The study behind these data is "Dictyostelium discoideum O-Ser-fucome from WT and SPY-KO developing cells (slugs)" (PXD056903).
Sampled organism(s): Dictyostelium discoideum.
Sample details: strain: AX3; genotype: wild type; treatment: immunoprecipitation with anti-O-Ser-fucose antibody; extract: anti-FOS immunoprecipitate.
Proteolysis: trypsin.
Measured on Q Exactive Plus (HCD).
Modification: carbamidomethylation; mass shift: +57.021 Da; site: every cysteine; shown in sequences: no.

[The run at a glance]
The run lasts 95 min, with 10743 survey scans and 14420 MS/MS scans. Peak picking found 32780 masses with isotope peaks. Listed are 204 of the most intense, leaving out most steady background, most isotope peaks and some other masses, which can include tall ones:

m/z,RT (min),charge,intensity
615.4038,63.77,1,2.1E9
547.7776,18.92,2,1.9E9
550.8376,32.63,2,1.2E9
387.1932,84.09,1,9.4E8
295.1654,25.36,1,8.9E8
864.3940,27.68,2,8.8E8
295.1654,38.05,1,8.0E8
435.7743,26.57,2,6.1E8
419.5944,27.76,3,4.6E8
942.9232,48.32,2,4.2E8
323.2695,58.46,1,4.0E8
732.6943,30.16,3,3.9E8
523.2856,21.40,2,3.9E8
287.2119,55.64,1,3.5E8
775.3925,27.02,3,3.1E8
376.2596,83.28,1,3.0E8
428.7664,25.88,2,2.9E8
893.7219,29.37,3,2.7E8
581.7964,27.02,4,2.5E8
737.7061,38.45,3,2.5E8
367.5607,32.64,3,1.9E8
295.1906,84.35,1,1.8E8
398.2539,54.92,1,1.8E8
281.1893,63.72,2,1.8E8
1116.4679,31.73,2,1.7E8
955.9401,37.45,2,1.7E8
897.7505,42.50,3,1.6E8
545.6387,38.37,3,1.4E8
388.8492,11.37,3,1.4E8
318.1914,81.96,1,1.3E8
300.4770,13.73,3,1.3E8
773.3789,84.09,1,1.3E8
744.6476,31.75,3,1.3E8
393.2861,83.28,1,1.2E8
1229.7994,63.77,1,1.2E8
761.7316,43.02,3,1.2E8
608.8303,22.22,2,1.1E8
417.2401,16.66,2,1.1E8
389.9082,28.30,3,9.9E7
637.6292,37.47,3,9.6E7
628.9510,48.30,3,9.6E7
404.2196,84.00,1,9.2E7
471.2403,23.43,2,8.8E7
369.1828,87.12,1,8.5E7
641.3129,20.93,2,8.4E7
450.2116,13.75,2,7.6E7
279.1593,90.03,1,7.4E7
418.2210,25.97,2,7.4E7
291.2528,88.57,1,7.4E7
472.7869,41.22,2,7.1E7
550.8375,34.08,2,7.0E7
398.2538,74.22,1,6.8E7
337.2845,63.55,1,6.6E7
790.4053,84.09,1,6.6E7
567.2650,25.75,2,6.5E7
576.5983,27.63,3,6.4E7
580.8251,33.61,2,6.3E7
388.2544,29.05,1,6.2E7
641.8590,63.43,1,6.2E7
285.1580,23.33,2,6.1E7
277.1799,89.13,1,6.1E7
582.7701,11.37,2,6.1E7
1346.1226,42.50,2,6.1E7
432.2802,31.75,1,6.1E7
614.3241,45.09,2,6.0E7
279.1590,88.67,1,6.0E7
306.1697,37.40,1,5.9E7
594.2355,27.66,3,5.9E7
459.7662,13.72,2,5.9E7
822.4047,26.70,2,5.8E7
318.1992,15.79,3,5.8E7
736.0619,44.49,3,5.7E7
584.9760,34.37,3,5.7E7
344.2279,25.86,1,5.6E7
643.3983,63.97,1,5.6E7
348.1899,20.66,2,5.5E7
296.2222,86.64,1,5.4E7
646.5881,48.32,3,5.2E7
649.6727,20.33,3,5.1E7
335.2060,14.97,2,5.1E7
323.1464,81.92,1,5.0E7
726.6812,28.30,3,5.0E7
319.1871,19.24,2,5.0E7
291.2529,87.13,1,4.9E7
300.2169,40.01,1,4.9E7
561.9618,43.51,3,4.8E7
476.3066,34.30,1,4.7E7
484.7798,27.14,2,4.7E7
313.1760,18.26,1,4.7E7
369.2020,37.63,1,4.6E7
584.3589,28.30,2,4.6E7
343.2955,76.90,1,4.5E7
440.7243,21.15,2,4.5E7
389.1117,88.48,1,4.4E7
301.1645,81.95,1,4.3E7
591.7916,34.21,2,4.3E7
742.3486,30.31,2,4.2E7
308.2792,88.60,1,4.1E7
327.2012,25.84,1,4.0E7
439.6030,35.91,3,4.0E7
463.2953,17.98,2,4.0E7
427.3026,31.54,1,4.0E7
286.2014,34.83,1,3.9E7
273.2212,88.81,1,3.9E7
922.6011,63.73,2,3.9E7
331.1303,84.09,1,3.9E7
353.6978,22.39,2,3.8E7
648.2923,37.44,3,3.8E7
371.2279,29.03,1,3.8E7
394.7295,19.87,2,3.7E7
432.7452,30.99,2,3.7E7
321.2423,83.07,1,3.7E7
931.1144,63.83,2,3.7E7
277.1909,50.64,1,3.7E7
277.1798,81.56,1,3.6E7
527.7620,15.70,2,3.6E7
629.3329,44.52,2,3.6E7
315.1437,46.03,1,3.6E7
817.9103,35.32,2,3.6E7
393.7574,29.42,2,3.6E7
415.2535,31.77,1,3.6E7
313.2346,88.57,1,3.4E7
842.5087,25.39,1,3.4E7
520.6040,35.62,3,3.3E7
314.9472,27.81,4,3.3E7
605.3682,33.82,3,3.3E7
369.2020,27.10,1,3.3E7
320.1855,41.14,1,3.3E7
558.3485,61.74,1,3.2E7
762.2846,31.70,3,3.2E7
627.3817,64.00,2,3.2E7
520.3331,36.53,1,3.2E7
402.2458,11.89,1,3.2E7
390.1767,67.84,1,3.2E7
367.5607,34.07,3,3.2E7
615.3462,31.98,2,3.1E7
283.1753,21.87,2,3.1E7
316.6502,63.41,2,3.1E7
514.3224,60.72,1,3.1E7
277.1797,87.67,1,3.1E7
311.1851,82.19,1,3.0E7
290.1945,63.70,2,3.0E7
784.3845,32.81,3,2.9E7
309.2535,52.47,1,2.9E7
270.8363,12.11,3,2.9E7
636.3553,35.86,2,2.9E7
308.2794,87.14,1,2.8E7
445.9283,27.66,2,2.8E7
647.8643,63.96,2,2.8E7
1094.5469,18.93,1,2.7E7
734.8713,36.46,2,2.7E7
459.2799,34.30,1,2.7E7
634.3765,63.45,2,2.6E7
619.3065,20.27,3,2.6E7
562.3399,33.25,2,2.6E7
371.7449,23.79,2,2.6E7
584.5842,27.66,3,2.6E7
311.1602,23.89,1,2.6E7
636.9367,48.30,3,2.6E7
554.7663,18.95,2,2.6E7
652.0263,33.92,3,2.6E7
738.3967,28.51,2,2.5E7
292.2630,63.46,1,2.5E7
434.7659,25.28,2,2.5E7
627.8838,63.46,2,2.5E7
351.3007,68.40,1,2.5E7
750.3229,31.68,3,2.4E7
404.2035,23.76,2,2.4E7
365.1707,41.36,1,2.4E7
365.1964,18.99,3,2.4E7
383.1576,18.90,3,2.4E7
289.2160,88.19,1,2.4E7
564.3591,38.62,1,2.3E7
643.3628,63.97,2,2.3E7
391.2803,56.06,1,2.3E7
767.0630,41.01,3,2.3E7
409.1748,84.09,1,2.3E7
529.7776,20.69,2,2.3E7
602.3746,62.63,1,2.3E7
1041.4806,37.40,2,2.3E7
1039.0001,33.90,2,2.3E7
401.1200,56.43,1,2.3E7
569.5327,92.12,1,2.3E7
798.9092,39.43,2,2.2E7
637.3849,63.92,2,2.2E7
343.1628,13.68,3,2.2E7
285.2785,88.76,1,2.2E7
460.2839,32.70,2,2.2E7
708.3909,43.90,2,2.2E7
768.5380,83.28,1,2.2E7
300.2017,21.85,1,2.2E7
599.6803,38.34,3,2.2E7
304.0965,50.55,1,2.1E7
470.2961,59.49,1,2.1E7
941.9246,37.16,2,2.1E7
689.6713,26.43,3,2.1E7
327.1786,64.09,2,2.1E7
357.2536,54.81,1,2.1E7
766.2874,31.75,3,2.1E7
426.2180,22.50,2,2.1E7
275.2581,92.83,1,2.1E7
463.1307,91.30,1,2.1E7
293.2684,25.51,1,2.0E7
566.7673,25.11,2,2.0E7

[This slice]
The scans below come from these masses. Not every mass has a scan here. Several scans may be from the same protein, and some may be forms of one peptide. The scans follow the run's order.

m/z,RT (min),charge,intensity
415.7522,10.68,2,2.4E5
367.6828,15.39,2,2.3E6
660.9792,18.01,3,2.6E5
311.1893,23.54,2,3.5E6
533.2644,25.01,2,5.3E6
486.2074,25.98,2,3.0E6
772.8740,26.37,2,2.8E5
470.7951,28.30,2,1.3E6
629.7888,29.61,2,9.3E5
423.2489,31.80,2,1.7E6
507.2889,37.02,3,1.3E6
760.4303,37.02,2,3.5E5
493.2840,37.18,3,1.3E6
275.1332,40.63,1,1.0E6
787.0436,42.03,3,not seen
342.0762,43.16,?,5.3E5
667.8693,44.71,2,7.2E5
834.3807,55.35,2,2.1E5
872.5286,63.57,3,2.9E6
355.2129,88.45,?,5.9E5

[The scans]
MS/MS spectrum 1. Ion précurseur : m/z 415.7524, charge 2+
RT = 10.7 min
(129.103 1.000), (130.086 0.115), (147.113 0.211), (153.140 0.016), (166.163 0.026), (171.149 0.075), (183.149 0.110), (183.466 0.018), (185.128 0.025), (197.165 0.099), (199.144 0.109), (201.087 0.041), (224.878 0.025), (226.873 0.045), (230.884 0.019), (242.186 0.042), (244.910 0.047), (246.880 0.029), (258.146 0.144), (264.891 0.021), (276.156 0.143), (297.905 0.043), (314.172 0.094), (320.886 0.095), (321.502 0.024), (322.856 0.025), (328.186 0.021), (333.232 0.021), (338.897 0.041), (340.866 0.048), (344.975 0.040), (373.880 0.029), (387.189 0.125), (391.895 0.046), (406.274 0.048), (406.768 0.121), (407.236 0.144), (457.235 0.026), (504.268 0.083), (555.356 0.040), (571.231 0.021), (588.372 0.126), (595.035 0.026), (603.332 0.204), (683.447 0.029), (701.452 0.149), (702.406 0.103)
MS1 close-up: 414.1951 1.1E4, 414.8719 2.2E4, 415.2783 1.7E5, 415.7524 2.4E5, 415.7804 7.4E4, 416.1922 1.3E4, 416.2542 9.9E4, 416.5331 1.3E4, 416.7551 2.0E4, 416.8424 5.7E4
Peak labels:
129.103  y1-H2O
147.113  y1
603.332  y5
258.146  y2-H2O
407.236  parent-NH3^2
276.156  y2
387.189  y3-H2O
130.086  y1-NH3
702.406  y6
504.268  y4
555.356  b5
328.186  int. VVE
Potential peptides: {"KVVVEEK": "almost certain"}

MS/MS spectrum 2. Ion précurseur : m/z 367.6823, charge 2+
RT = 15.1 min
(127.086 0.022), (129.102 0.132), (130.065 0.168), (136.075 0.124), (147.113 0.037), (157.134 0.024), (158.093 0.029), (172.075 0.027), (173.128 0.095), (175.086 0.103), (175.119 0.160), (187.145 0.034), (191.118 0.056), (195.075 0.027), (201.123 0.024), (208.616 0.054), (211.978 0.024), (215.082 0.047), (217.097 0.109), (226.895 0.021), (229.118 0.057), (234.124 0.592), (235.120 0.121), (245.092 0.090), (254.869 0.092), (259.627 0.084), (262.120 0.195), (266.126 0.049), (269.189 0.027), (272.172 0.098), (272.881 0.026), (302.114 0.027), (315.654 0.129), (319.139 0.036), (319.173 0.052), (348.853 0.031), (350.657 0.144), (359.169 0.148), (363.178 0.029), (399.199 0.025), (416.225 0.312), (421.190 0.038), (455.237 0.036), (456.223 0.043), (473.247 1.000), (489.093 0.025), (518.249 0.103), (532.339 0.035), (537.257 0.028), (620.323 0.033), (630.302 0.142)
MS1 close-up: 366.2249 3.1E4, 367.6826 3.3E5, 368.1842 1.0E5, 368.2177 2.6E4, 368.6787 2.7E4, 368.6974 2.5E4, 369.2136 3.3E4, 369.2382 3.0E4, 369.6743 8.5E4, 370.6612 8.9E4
Peak labels:
473.247  y5
234.124  a2
416.225  y4
262.120  b2
175.119  y1
359.169  parent-NH3^2
245.092  b2-NH3
208.616  y4^2
319.173  y3
456.223  y5-NH3
455.237  y5-H2O
319.139  b3
620.323  y6
158.093  y1-NH3
302.114  b3-NH3
399.199  y4-NH3
Potential peptides: {"NFGPGSR": "almost certain"}

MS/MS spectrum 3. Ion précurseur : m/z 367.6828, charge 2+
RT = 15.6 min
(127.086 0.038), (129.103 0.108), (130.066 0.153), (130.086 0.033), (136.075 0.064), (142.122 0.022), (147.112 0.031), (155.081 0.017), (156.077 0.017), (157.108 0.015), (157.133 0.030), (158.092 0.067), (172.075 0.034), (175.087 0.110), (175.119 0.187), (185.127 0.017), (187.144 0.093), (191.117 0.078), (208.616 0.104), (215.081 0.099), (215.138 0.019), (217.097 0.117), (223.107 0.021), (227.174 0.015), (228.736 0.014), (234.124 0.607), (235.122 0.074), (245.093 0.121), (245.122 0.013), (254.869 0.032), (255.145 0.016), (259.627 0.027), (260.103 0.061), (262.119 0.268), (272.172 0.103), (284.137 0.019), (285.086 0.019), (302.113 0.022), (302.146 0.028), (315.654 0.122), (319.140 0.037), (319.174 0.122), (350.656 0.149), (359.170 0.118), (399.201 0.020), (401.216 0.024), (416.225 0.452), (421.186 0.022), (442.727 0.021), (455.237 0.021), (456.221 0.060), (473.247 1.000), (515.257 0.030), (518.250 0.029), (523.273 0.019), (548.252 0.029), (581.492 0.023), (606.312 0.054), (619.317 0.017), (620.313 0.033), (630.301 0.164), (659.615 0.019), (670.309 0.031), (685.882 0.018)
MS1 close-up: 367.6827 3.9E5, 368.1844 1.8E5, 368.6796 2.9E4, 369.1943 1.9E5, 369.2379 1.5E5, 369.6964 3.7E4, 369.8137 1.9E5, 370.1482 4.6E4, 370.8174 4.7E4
Same precursor as scan 2. The peaks in common include that scan's b2, b3, y1, y3, y4, y4^2, y5 and y6.
Peak labels:
473.247  y5
234.124  a2
416.225  y4
262.119  b2
175.119  y1
319.174  y3
245.093  b2-NH3
359.170  parent-NH3^2
208.616  y4^2
158.092  y1-NH3
456.221  y5-NH3
127.086  int. GP-CO
319.140  b3
620.313  y6
302.146  y3-NH3
302.113  b3-NH3
455.237  y5-H2O
399.201  y4-NH3
155.081  int. GP
157.108  y1-H2O
245.122  y2-NH3
Potential peptides: {"NFGPGSR": "almost certain"}

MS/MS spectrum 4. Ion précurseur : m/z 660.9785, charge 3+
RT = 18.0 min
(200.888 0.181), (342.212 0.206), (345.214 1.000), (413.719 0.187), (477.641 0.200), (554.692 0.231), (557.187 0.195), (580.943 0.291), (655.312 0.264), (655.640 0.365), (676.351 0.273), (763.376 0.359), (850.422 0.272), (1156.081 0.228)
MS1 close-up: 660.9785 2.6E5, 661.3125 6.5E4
Peak labels:
345.214  y3
763.376  y7
676.351  y6
850.422  y8
655.312  parent-NH3^3
342.212  b3
Potential peptides: {"NKVNFGENNNSSTTEPTK": "highly likely"}

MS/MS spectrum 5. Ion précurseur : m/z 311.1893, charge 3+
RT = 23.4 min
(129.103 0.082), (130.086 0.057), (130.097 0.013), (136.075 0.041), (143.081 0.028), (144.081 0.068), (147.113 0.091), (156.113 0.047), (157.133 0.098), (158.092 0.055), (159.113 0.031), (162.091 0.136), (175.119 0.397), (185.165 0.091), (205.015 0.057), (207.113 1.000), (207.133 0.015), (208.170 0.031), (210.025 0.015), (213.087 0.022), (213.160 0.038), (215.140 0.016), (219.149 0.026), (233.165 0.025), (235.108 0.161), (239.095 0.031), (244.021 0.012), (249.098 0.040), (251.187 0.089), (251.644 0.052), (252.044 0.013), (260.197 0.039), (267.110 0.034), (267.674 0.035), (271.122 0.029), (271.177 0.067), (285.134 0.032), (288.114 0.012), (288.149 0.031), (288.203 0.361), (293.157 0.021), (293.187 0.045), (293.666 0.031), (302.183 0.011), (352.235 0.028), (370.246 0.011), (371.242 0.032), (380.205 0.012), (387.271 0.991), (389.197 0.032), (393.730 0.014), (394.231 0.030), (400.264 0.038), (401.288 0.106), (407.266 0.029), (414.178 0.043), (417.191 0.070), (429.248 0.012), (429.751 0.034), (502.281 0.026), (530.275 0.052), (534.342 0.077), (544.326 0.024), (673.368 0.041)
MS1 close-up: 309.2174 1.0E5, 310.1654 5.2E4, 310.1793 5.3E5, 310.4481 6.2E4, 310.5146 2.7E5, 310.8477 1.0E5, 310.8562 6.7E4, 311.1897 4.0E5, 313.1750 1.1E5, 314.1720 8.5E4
Peak labels:
175.119  y1
288.203  y2
401.288  y3
417.191  b3
271.177  y2-NH3
158.092  y1-NH3
530.275  b4
400.264  y6^2
389.197  a3
288.149  b2
271.122  b2-NH3
502.281  a4
Potential peptides: {"MREILIR picked at isotope +1": "about even", "MRELILR picked at isotope +1": "about even"}

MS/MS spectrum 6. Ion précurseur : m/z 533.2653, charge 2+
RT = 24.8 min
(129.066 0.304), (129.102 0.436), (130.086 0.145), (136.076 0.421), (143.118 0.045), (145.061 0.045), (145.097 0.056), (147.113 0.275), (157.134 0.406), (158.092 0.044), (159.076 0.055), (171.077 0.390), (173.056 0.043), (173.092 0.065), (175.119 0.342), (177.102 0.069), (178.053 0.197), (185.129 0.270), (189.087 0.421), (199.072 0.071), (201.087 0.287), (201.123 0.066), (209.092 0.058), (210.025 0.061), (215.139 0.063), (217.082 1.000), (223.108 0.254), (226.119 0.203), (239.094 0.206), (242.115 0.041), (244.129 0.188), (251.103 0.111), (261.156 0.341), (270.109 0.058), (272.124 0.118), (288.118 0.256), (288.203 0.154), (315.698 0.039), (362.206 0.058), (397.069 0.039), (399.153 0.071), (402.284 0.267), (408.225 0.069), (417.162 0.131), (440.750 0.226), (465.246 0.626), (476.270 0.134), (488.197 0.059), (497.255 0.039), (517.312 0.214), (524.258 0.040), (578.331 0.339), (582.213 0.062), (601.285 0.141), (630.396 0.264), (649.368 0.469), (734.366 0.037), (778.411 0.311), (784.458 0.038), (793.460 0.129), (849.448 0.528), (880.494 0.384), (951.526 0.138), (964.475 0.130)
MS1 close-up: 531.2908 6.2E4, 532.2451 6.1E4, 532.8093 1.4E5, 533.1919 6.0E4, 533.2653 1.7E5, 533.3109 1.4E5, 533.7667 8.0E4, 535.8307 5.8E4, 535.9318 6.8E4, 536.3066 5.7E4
Peak labels:
217.082  b2
465.246  y4
849.448  y8
649.368  y6
129.102  y1-H2O
189.087  a2
261.156  y2
578.331  y5
778.411  y7
201.087  int. AE
147.113  y1
288.118  b3
244.129  y2-NH3
130.086  y1-NH3
601.285  b6
417.162  b4
964.475  y9
272.124  int. AEA
199.072  b2-H2O
399.153  b4-H2O
408.225  y3
173.092  int. AE-CO
488.197  b5
270.109  b3-H2O
524.258  parent-H2O^2
Potential peptides: {"TDAEAIGFNK": "almost certain"}
Likely interfering peptide: LASYLDKVR, charge 2, m/z 532.81; its peaks: y1 175.119, b2 185.129, y3 402.284, y4 517.312, y5 630.396, y6 793.460, y7 880.494, y8 951.526

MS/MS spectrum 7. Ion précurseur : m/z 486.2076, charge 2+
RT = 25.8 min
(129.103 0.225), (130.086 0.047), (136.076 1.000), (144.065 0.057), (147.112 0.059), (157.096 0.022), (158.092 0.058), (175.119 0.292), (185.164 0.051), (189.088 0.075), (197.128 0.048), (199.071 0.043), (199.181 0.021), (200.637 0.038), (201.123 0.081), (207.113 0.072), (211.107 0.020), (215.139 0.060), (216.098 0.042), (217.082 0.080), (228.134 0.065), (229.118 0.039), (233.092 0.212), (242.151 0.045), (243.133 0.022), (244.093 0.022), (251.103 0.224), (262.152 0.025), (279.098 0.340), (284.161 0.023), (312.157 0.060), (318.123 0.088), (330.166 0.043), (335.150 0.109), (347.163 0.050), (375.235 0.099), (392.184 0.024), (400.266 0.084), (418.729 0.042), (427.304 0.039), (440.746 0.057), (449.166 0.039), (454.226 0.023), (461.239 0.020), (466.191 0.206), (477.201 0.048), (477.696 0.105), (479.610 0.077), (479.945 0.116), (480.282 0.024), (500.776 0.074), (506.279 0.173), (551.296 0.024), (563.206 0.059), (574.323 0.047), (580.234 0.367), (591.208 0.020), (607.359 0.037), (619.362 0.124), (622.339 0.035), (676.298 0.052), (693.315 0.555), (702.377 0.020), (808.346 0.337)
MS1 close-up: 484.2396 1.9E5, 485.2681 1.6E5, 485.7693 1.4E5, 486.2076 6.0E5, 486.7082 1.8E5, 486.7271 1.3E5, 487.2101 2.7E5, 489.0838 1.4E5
Peak labels:
136.076  immonium Y
693.315  y5
580.234  y4
279.098  b2
808.346  y6
175.119  y1
251.103  a2
466.191  y3
335.150  y2
477.696  parent-NH3^2
318.123  y2-NH3
201.123  int. DL-CO
228.134  int. LN
563.206  y4-NH3
158.092  y1-NH3
676.298  y5-NH3
347.163  y5^2
477.201  parent-H2O^2
449.166  y3-NH3
229.118  int. DL
392.184  b3
Potential peptides: {"YDLNMCR": "almost certain"}

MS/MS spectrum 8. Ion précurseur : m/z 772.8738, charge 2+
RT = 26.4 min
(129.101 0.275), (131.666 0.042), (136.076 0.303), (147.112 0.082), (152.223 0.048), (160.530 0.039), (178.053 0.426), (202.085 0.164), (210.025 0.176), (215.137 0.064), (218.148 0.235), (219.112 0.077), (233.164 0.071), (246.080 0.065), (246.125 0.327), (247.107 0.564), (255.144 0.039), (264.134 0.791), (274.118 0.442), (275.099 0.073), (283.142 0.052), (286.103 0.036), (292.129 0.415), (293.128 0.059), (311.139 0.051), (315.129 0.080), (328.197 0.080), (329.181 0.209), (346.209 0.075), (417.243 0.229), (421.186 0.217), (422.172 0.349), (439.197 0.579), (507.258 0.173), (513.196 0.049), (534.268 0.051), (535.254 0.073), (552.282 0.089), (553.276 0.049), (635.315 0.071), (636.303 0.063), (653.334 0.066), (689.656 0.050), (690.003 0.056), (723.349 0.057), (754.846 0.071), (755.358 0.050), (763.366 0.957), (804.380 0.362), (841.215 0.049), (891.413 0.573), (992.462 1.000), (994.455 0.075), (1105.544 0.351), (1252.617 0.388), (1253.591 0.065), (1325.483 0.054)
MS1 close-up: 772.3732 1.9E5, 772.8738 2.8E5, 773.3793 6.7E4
Peak labels:
992.462  y10
763.366  parent-H2O^2
264.134  a2
439.197  b3
891.413  y9
274.118  b2-H2O
292.129  b2
1252.617  y12
804.380  y8
1105.544  y11
422.172  b3-NH3
136.076  immonium Y
129.101  y1-H2O
218.148  y2
417.243  y4
421.186  b3-H2O
329.181  y3-NH3
552.282  b4
147.112  y1
328.197  y3-H2O
315.129  int. NEA
346.209  y3
275.099  b2-NH3
535.254  b4-NH3
635.315  b5-H2O
653.334  b5
215.137  int. IT
636.303  b5-NH3
283.142  int. YF-CO
311.139  int. YF
534.268  b4-H2O
553.276  y11^2
Potential peptides: {"QYFITSGSNEAQAK picked at isotope +1": "almost certain"}

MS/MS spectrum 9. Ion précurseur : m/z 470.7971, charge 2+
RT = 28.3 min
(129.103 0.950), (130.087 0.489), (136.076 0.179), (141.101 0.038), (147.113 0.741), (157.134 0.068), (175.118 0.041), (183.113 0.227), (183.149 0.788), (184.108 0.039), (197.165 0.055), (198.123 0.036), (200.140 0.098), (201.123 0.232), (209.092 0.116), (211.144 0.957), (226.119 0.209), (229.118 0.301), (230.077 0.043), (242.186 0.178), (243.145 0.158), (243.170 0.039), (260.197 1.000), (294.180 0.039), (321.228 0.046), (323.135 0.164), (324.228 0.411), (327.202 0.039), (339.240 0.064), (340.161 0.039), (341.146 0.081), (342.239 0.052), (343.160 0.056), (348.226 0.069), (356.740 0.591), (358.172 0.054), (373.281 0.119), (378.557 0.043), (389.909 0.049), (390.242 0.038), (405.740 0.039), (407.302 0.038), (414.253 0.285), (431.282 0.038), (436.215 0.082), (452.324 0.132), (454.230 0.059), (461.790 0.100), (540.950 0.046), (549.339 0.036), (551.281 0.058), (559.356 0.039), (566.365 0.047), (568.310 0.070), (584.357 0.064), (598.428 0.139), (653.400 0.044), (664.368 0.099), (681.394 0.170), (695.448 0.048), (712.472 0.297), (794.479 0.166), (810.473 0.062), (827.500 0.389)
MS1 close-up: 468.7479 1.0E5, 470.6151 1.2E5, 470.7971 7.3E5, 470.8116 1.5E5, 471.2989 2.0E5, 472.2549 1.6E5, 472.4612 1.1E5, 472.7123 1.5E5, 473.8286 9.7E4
Peak labels: -
Potential peptides: not identified

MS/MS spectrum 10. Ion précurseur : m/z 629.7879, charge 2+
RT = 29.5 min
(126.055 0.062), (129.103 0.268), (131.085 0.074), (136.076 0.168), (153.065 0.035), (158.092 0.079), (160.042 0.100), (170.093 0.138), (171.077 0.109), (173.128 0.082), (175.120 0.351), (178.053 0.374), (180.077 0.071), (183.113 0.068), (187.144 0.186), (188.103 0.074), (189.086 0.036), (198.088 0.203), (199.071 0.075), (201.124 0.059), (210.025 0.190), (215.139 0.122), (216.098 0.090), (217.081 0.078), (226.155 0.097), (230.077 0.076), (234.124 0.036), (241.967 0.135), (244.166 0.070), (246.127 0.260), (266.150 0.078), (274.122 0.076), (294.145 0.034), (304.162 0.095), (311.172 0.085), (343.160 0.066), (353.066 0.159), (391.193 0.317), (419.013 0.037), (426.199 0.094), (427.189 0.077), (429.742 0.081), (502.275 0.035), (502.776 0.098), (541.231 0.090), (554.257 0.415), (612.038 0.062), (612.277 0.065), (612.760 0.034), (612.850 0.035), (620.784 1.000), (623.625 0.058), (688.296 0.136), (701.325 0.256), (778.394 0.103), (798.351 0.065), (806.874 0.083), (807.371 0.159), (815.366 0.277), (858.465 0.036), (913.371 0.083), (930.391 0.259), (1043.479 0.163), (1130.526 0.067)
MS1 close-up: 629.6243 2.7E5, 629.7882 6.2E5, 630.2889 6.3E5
Peak labels:
620.784  parent-H2O^2
554.257  y4
175.120  y1
391.193  y3
815.366  y6
930.391  y7
701.325  y5
198.088  b2-H2O
136.076  immonium Y
1043.479  y8
688.296  b6-NH3
304.162  y2
426.199  b4-H2O
216.098  b2
541.231  b5-NH3
311.172  b3-H2O
913.371  y7-NH3
173.128  int. SL-CO
158.092  y1-NH3
217.081  int. SE
427.189  b4-NH3
230.077  int. DN
199.071  b2-NH3
188.103  a2
183.113  int. SL-H2O
1130.526  y9
343.160  int. LDN
798.351  y6-NH3
201.124  int. SL
189.086  int. SE-CO
Potential peptides: {"QSLDNFYSER": "almost certain"}

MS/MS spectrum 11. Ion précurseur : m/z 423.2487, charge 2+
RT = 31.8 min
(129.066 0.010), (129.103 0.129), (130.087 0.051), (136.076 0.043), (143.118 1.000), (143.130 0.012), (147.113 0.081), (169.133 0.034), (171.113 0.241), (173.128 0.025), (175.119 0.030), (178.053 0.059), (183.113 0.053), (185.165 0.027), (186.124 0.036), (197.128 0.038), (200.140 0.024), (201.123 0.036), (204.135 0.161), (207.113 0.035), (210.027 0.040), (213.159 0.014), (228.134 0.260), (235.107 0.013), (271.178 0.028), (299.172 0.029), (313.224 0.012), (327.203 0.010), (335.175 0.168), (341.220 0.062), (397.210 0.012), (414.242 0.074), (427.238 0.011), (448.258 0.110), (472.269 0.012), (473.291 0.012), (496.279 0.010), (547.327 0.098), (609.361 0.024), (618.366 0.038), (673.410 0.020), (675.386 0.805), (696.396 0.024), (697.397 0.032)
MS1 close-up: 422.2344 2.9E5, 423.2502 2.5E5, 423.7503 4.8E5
Peak labels:
143.118  a2
675.386  y7
228.134  b3
171.113  b2
335.175  y3
204.135  y2
129.103  y1-H2O
448.258  y4
547.327  y5
147.113  y1
414.242  parent-H2O^2
341.220  int. IGAV
130.087  y1-NH3
618.366  y6
186.124  y2-H2O
299.172  b4
271.178  a4
185.165  int. VL-CO
200.140  a3
213.159  int. VL
129.066  int. GA
Potential peptides: {"GIGAVLMGK": "almost certain"}

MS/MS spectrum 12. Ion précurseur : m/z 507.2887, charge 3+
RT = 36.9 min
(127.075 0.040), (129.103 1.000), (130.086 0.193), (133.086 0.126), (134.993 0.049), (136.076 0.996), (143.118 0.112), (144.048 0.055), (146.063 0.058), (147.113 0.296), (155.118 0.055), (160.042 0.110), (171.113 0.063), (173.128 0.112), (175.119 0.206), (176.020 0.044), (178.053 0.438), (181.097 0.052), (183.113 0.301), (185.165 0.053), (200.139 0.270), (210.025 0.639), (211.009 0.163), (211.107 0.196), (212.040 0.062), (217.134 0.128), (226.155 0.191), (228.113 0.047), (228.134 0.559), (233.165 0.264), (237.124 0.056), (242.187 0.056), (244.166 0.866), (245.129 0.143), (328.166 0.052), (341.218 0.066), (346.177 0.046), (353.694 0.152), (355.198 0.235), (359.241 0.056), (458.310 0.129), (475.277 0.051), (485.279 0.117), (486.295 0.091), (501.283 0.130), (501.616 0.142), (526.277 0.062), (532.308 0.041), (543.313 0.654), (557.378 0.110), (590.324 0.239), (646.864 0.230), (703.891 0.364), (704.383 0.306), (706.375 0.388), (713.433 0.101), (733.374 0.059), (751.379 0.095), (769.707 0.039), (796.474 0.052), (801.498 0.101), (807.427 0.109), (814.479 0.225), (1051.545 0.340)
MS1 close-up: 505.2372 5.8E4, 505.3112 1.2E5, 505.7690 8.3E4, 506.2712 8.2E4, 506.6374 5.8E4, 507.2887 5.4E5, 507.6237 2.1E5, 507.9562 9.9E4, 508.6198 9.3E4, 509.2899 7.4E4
Peak labels:
129.103  y1-H2O
136.076  immonium Y
244.166  y2
543.313  y5
228.134  b2
706.375  y6
703.891  y12^2
1051.545  y9
147.113  y1
200.139  a2
590.324  y10^2
355.198  y3-H2O
646.864  y11^2
814.479  b7
211.107  b2-NH3
130.086  y1-NH3
226.155  b4-H2O^2
353.694  y6^2
245.129  int. PF
501.616  parent-NH3^3
501.283  parent-H2O^3
217.134  int. PF-CO
143.118  int. GL-CO
807.427  y7
713.433  b6
486.295  y4
341.218  b3
171.113  int. GL
526.277  y9^2
242.187  int. IK
328.166  int. PFT-H2O
796.474  b7-H2O
346.177  int. PFT
Potential peptides: {"LNIKPFTYGLEPK": "almost certain"}

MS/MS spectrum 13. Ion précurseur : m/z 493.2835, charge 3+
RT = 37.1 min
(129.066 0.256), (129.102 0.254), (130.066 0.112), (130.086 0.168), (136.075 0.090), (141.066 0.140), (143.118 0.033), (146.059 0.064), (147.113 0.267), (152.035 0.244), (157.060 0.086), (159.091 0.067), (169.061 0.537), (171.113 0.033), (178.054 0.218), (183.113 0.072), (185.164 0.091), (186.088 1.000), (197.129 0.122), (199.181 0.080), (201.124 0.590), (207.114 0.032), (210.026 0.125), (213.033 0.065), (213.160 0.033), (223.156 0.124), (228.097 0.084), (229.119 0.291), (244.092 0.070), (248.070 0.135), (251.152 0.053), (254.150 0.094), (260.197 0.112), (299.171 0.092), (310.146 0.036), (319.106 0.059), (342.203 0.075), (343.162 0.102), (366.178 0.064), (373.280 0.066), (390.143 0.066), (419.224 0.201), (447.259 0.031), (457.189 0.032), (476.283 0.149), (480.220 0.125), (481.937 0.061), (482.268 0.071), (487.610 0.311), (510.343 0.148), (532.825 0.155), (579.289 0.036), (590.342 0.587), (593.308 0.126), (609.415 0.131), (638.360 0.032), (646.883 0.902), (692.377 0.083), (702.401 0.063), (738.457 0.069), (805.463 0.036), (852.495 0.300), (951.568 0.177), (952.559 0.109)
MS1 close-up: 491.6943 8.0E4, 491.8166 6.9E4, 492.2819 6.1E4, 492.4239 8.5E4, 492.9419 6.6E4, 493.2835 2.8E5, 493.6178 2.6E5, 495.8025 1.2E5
Peak labels:
186.088  b2
646.883  y11^2
201.124  int. ID-CO
590.342  y10^2
169.061  b2-NH3
487.610  parent-NH3^3
852.495  y7
229.119  int. ID
147.113  y1
129.102  y1-H2O
951.568  y8
130.086  y1-NH3
532.825  y9^2
476.283  y8^2
510.343  y4
609.415  y5
480.220  int. NEVH
223.156  int. HI-CO
260.197  y2
343.162  int. VNE
299.171  b3
185.164  int. IV-CO
342.203  int. IDI
244.092  int. NE
738.457  y6
373.280  y3
366.178  int. EVH
702.401  y12-NH3^2
251.152  int. HI
213.160  int. IV
638.360  y11-NH3^2
Potential peptides: {"GQIDIVNEVHIIK": "almost certain"}

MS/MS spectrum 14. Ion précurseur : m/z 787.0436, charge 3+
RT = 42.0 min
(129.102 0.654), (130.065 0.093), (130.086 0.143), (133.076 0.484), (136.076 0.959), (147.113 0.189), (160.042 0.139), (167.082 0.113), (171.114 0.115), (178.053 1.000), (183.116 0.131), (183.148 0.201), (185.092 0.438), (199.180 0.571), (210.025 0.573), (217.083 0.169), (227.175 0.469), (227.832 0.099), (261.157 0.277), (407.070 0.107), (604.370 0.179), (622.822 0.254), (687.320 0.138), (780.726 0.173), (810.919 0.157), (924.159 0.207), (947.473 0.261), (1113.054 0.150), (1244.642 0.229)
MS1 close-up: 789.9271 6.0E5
Peak labels:
136.076  immonium Y
129.102  y1-H2O
199.180  a2
227.175  b2
261.157  y2
947.473  y8
622.822  y11^2
1244.642  y11
147.113  y1
130.086  y1-NH3
Potential peptides: {"IIYDAGACYSPSISEEDLINK picked at isotope +1": "highly likely"}

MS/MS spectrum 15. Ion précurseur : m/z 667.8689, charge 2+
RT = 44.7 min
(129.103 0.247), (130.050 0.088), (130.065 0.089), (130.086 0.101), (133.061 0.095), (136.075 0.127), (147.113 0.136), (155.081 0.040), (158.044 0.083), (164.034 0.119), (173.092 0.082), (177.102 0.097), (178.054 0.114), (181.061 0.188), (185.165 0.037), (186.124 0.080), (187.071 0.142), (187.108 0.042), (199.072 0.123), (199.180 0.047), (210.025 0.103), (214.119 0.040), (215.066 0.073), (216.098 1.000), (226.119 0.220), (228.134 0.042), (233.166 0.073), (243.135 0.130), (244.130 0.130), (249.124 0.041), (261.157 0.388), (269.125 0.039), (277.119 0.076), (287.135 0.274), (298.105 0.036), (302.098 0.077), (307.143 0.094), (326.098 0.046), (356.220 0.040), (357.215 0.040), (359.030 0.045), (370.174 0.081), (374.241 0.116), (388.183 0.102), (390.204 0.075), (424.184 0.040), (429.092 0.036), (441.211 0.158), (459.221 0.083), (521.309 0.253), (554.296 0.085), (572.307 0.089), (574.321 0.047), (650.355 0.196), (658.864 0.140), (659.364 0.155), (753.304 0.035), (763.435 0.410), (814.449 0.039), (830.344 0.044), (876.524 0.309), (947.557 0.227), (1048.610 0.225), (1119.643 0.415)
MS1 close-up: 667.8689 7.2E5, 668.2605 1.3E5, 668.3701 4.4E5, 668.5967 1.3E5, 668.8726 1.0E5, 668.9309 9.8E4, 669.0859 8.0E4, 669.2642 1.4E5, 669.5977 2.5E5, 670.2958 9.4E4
Peak labels:
216.098  b2
1119.643  y10
763.435  y6
261.157  y2
876.524  y7
287.135  b3
521.309  y4
129.103  y1-H2O
947.557  y8
1048.610  y9
650.355  y5
441.211  b5-H2O
659.364  parent-NH3^2
658.864  parent-H2O^2
147.113  y1
243.135  int. LE
244.130  y2-NH3
199.072  b2-NH3
374.241  y3
388.183  b4
130.086  y1-NH3
572.307  b6
554.296  b6-H2O
459.221  b5
173.092  int. AT
370.174  b4-H2O
277.119  int. EF
390.204  int. LEF
228.134  int. IN
249.124  int. EF-CO
155.081  int. AT-H2O
356.220  int. ILE
357.215  y3-NH3
269.125  b3-H2O
Potential peptides: {"SQATAILEFINK": "almost certain"}

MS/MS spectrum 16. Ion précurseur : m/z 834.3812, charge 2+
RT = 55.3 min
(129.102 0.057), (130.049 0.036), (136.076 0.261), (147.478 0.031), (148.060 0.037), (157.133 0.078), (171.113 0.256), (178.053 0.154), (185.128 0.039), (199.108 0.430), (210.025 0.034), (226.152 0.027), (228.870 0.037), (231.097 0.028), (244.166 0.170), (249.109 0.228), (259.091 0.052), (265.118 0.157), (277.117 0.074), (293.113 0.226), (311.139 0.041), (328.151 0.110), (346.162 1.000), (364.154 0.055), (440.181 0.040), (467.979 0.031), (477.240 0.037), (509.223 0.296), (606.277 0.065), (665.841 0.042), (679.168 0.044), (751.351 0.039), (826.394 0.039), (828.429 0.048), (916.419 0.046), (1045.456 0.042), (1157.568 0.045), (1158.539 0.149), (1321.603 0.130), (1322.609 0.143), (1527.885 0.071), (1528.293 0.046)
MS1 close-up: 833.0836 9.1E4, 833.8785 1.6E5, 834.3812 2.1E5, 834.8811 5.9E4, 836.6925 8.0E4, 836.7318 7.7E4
Peak labels:
346.162  y3
199.108  int. PT
509.223  y4
136.076  immonium Y
171.113  int. PT-CO
249.109  y2
293.113  b2
265.118  a2
1158.539  b9
1322.609  b10+i
1321.603  b10
328.151  y3-H2O
157.133  int. AI-CO
277.117  int. FE
606.277  b5
364.154  b3
916.419  b7
1045.456  b8
311.139  int. YF
440.181  int. EYF
751.351  y6
185.128  int. AI
148.060  y1
477.240  b4
130.049  y1-H2O
231.097  y2-H2O
Potential peptides: {"EYAIEYFEIYPTE picked at isotope +1": "almost certain"}

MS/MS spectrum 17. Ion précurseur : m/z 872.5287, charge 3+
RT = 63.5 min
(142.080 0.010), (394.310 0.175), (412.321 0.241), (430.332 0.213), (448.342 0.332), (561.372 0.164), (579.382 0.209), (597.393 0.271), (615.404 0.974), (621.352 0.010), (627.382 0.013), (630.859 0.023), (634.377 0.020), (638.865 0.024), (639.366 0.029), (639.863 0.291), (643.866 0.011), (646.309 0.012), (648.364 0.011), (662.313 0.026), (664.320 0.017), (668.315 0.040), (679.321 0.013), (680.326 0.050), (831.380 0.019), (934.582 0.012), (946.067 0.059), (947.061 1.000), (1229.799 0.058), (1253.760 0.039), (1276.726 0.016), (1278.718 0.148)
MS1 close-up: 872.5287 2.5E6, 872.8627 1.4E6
Peak labels: -
Potential peptides: none found

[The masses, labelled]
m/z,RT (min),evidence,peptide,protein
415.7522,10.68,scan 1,KVVVEEK,rplp0
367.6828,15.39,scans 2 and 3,NFGPGSR,rps29
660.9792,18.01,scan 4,NKVNFGENNNSSTTEPTK,mgm101
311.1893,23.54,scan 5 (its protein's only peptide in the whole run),MREILIR picked at isotope +1 (I or L uncertain),clc (rests on one peptide)
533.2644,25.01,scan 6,TDAEAIGFNK,rps29
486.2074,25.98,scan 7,YDLNMCR,rps29
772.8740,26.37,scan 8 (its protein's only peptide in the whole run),QYFITSGSNEAQAK picked at isotope +1,cbpD2 (rests on one peptide)
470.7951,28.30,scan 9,unknown,-
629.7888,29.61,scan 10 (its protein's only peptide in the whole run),QSLDNFYSER,clc (rests on one peptide)
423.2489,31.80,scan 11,GIGAVLMGK,rplp0
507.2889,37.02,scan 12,LNIKPFTYGLEPK,rplp0
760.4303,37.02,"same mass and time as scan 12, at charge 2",LNIKPFTYGLEPK,rplp0
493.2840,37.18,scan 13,GQIDIVNEVHIIK,rplp0
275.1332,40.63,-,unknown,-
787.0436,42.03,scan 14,IIYDAGACYSPSISEEDLINK picked at isotope +1,rplp0
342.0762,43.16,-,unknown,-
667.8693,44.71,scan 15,SQATAILEFINK,mgm101
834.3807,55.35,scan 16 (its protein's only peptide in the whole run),EYAIEYFEIYPTE picked at isotope +1,cbpD2 (rests on one peptide)
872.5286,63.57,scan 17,unknown,-
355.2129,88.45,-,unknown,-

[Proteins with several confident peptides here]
- Scans 1, 11, 12, 13 and 14: 5 peptides of Large ribosomal subunit protein uL10 (rplp0, P22685). These scans cover residues 48-56, 149-161, 177-210 and 285-291 of its 305 residues.
- Scans 2, 3, 6 and 7: 3 peptides of Small ribosomal subunit protein uS14 (rps29, Q76P36). These scans cover residues 12-18, 33-39 and 44-53 of its 55 residues.
- Scans 4 and 15: 2 peptides of Mitochondrial genome maintenance protein mgm101 homolog (mgm101, Q8MYF0). These scans cover residues 46-63 and 364-375 of its 377 residues.
- Scans 5 and 10: 2 peptides of Clathrin light chain (clc, Q8MN58). These scans cover residues 118-127 and 181-187 of its 194 residues.
- Scans 8 and 16: 2 peptides of Calcium-binding protein 4b (cbpD2, Q9GYD9). These scans cover residues 112-125 and 150-162 of its 162 residues.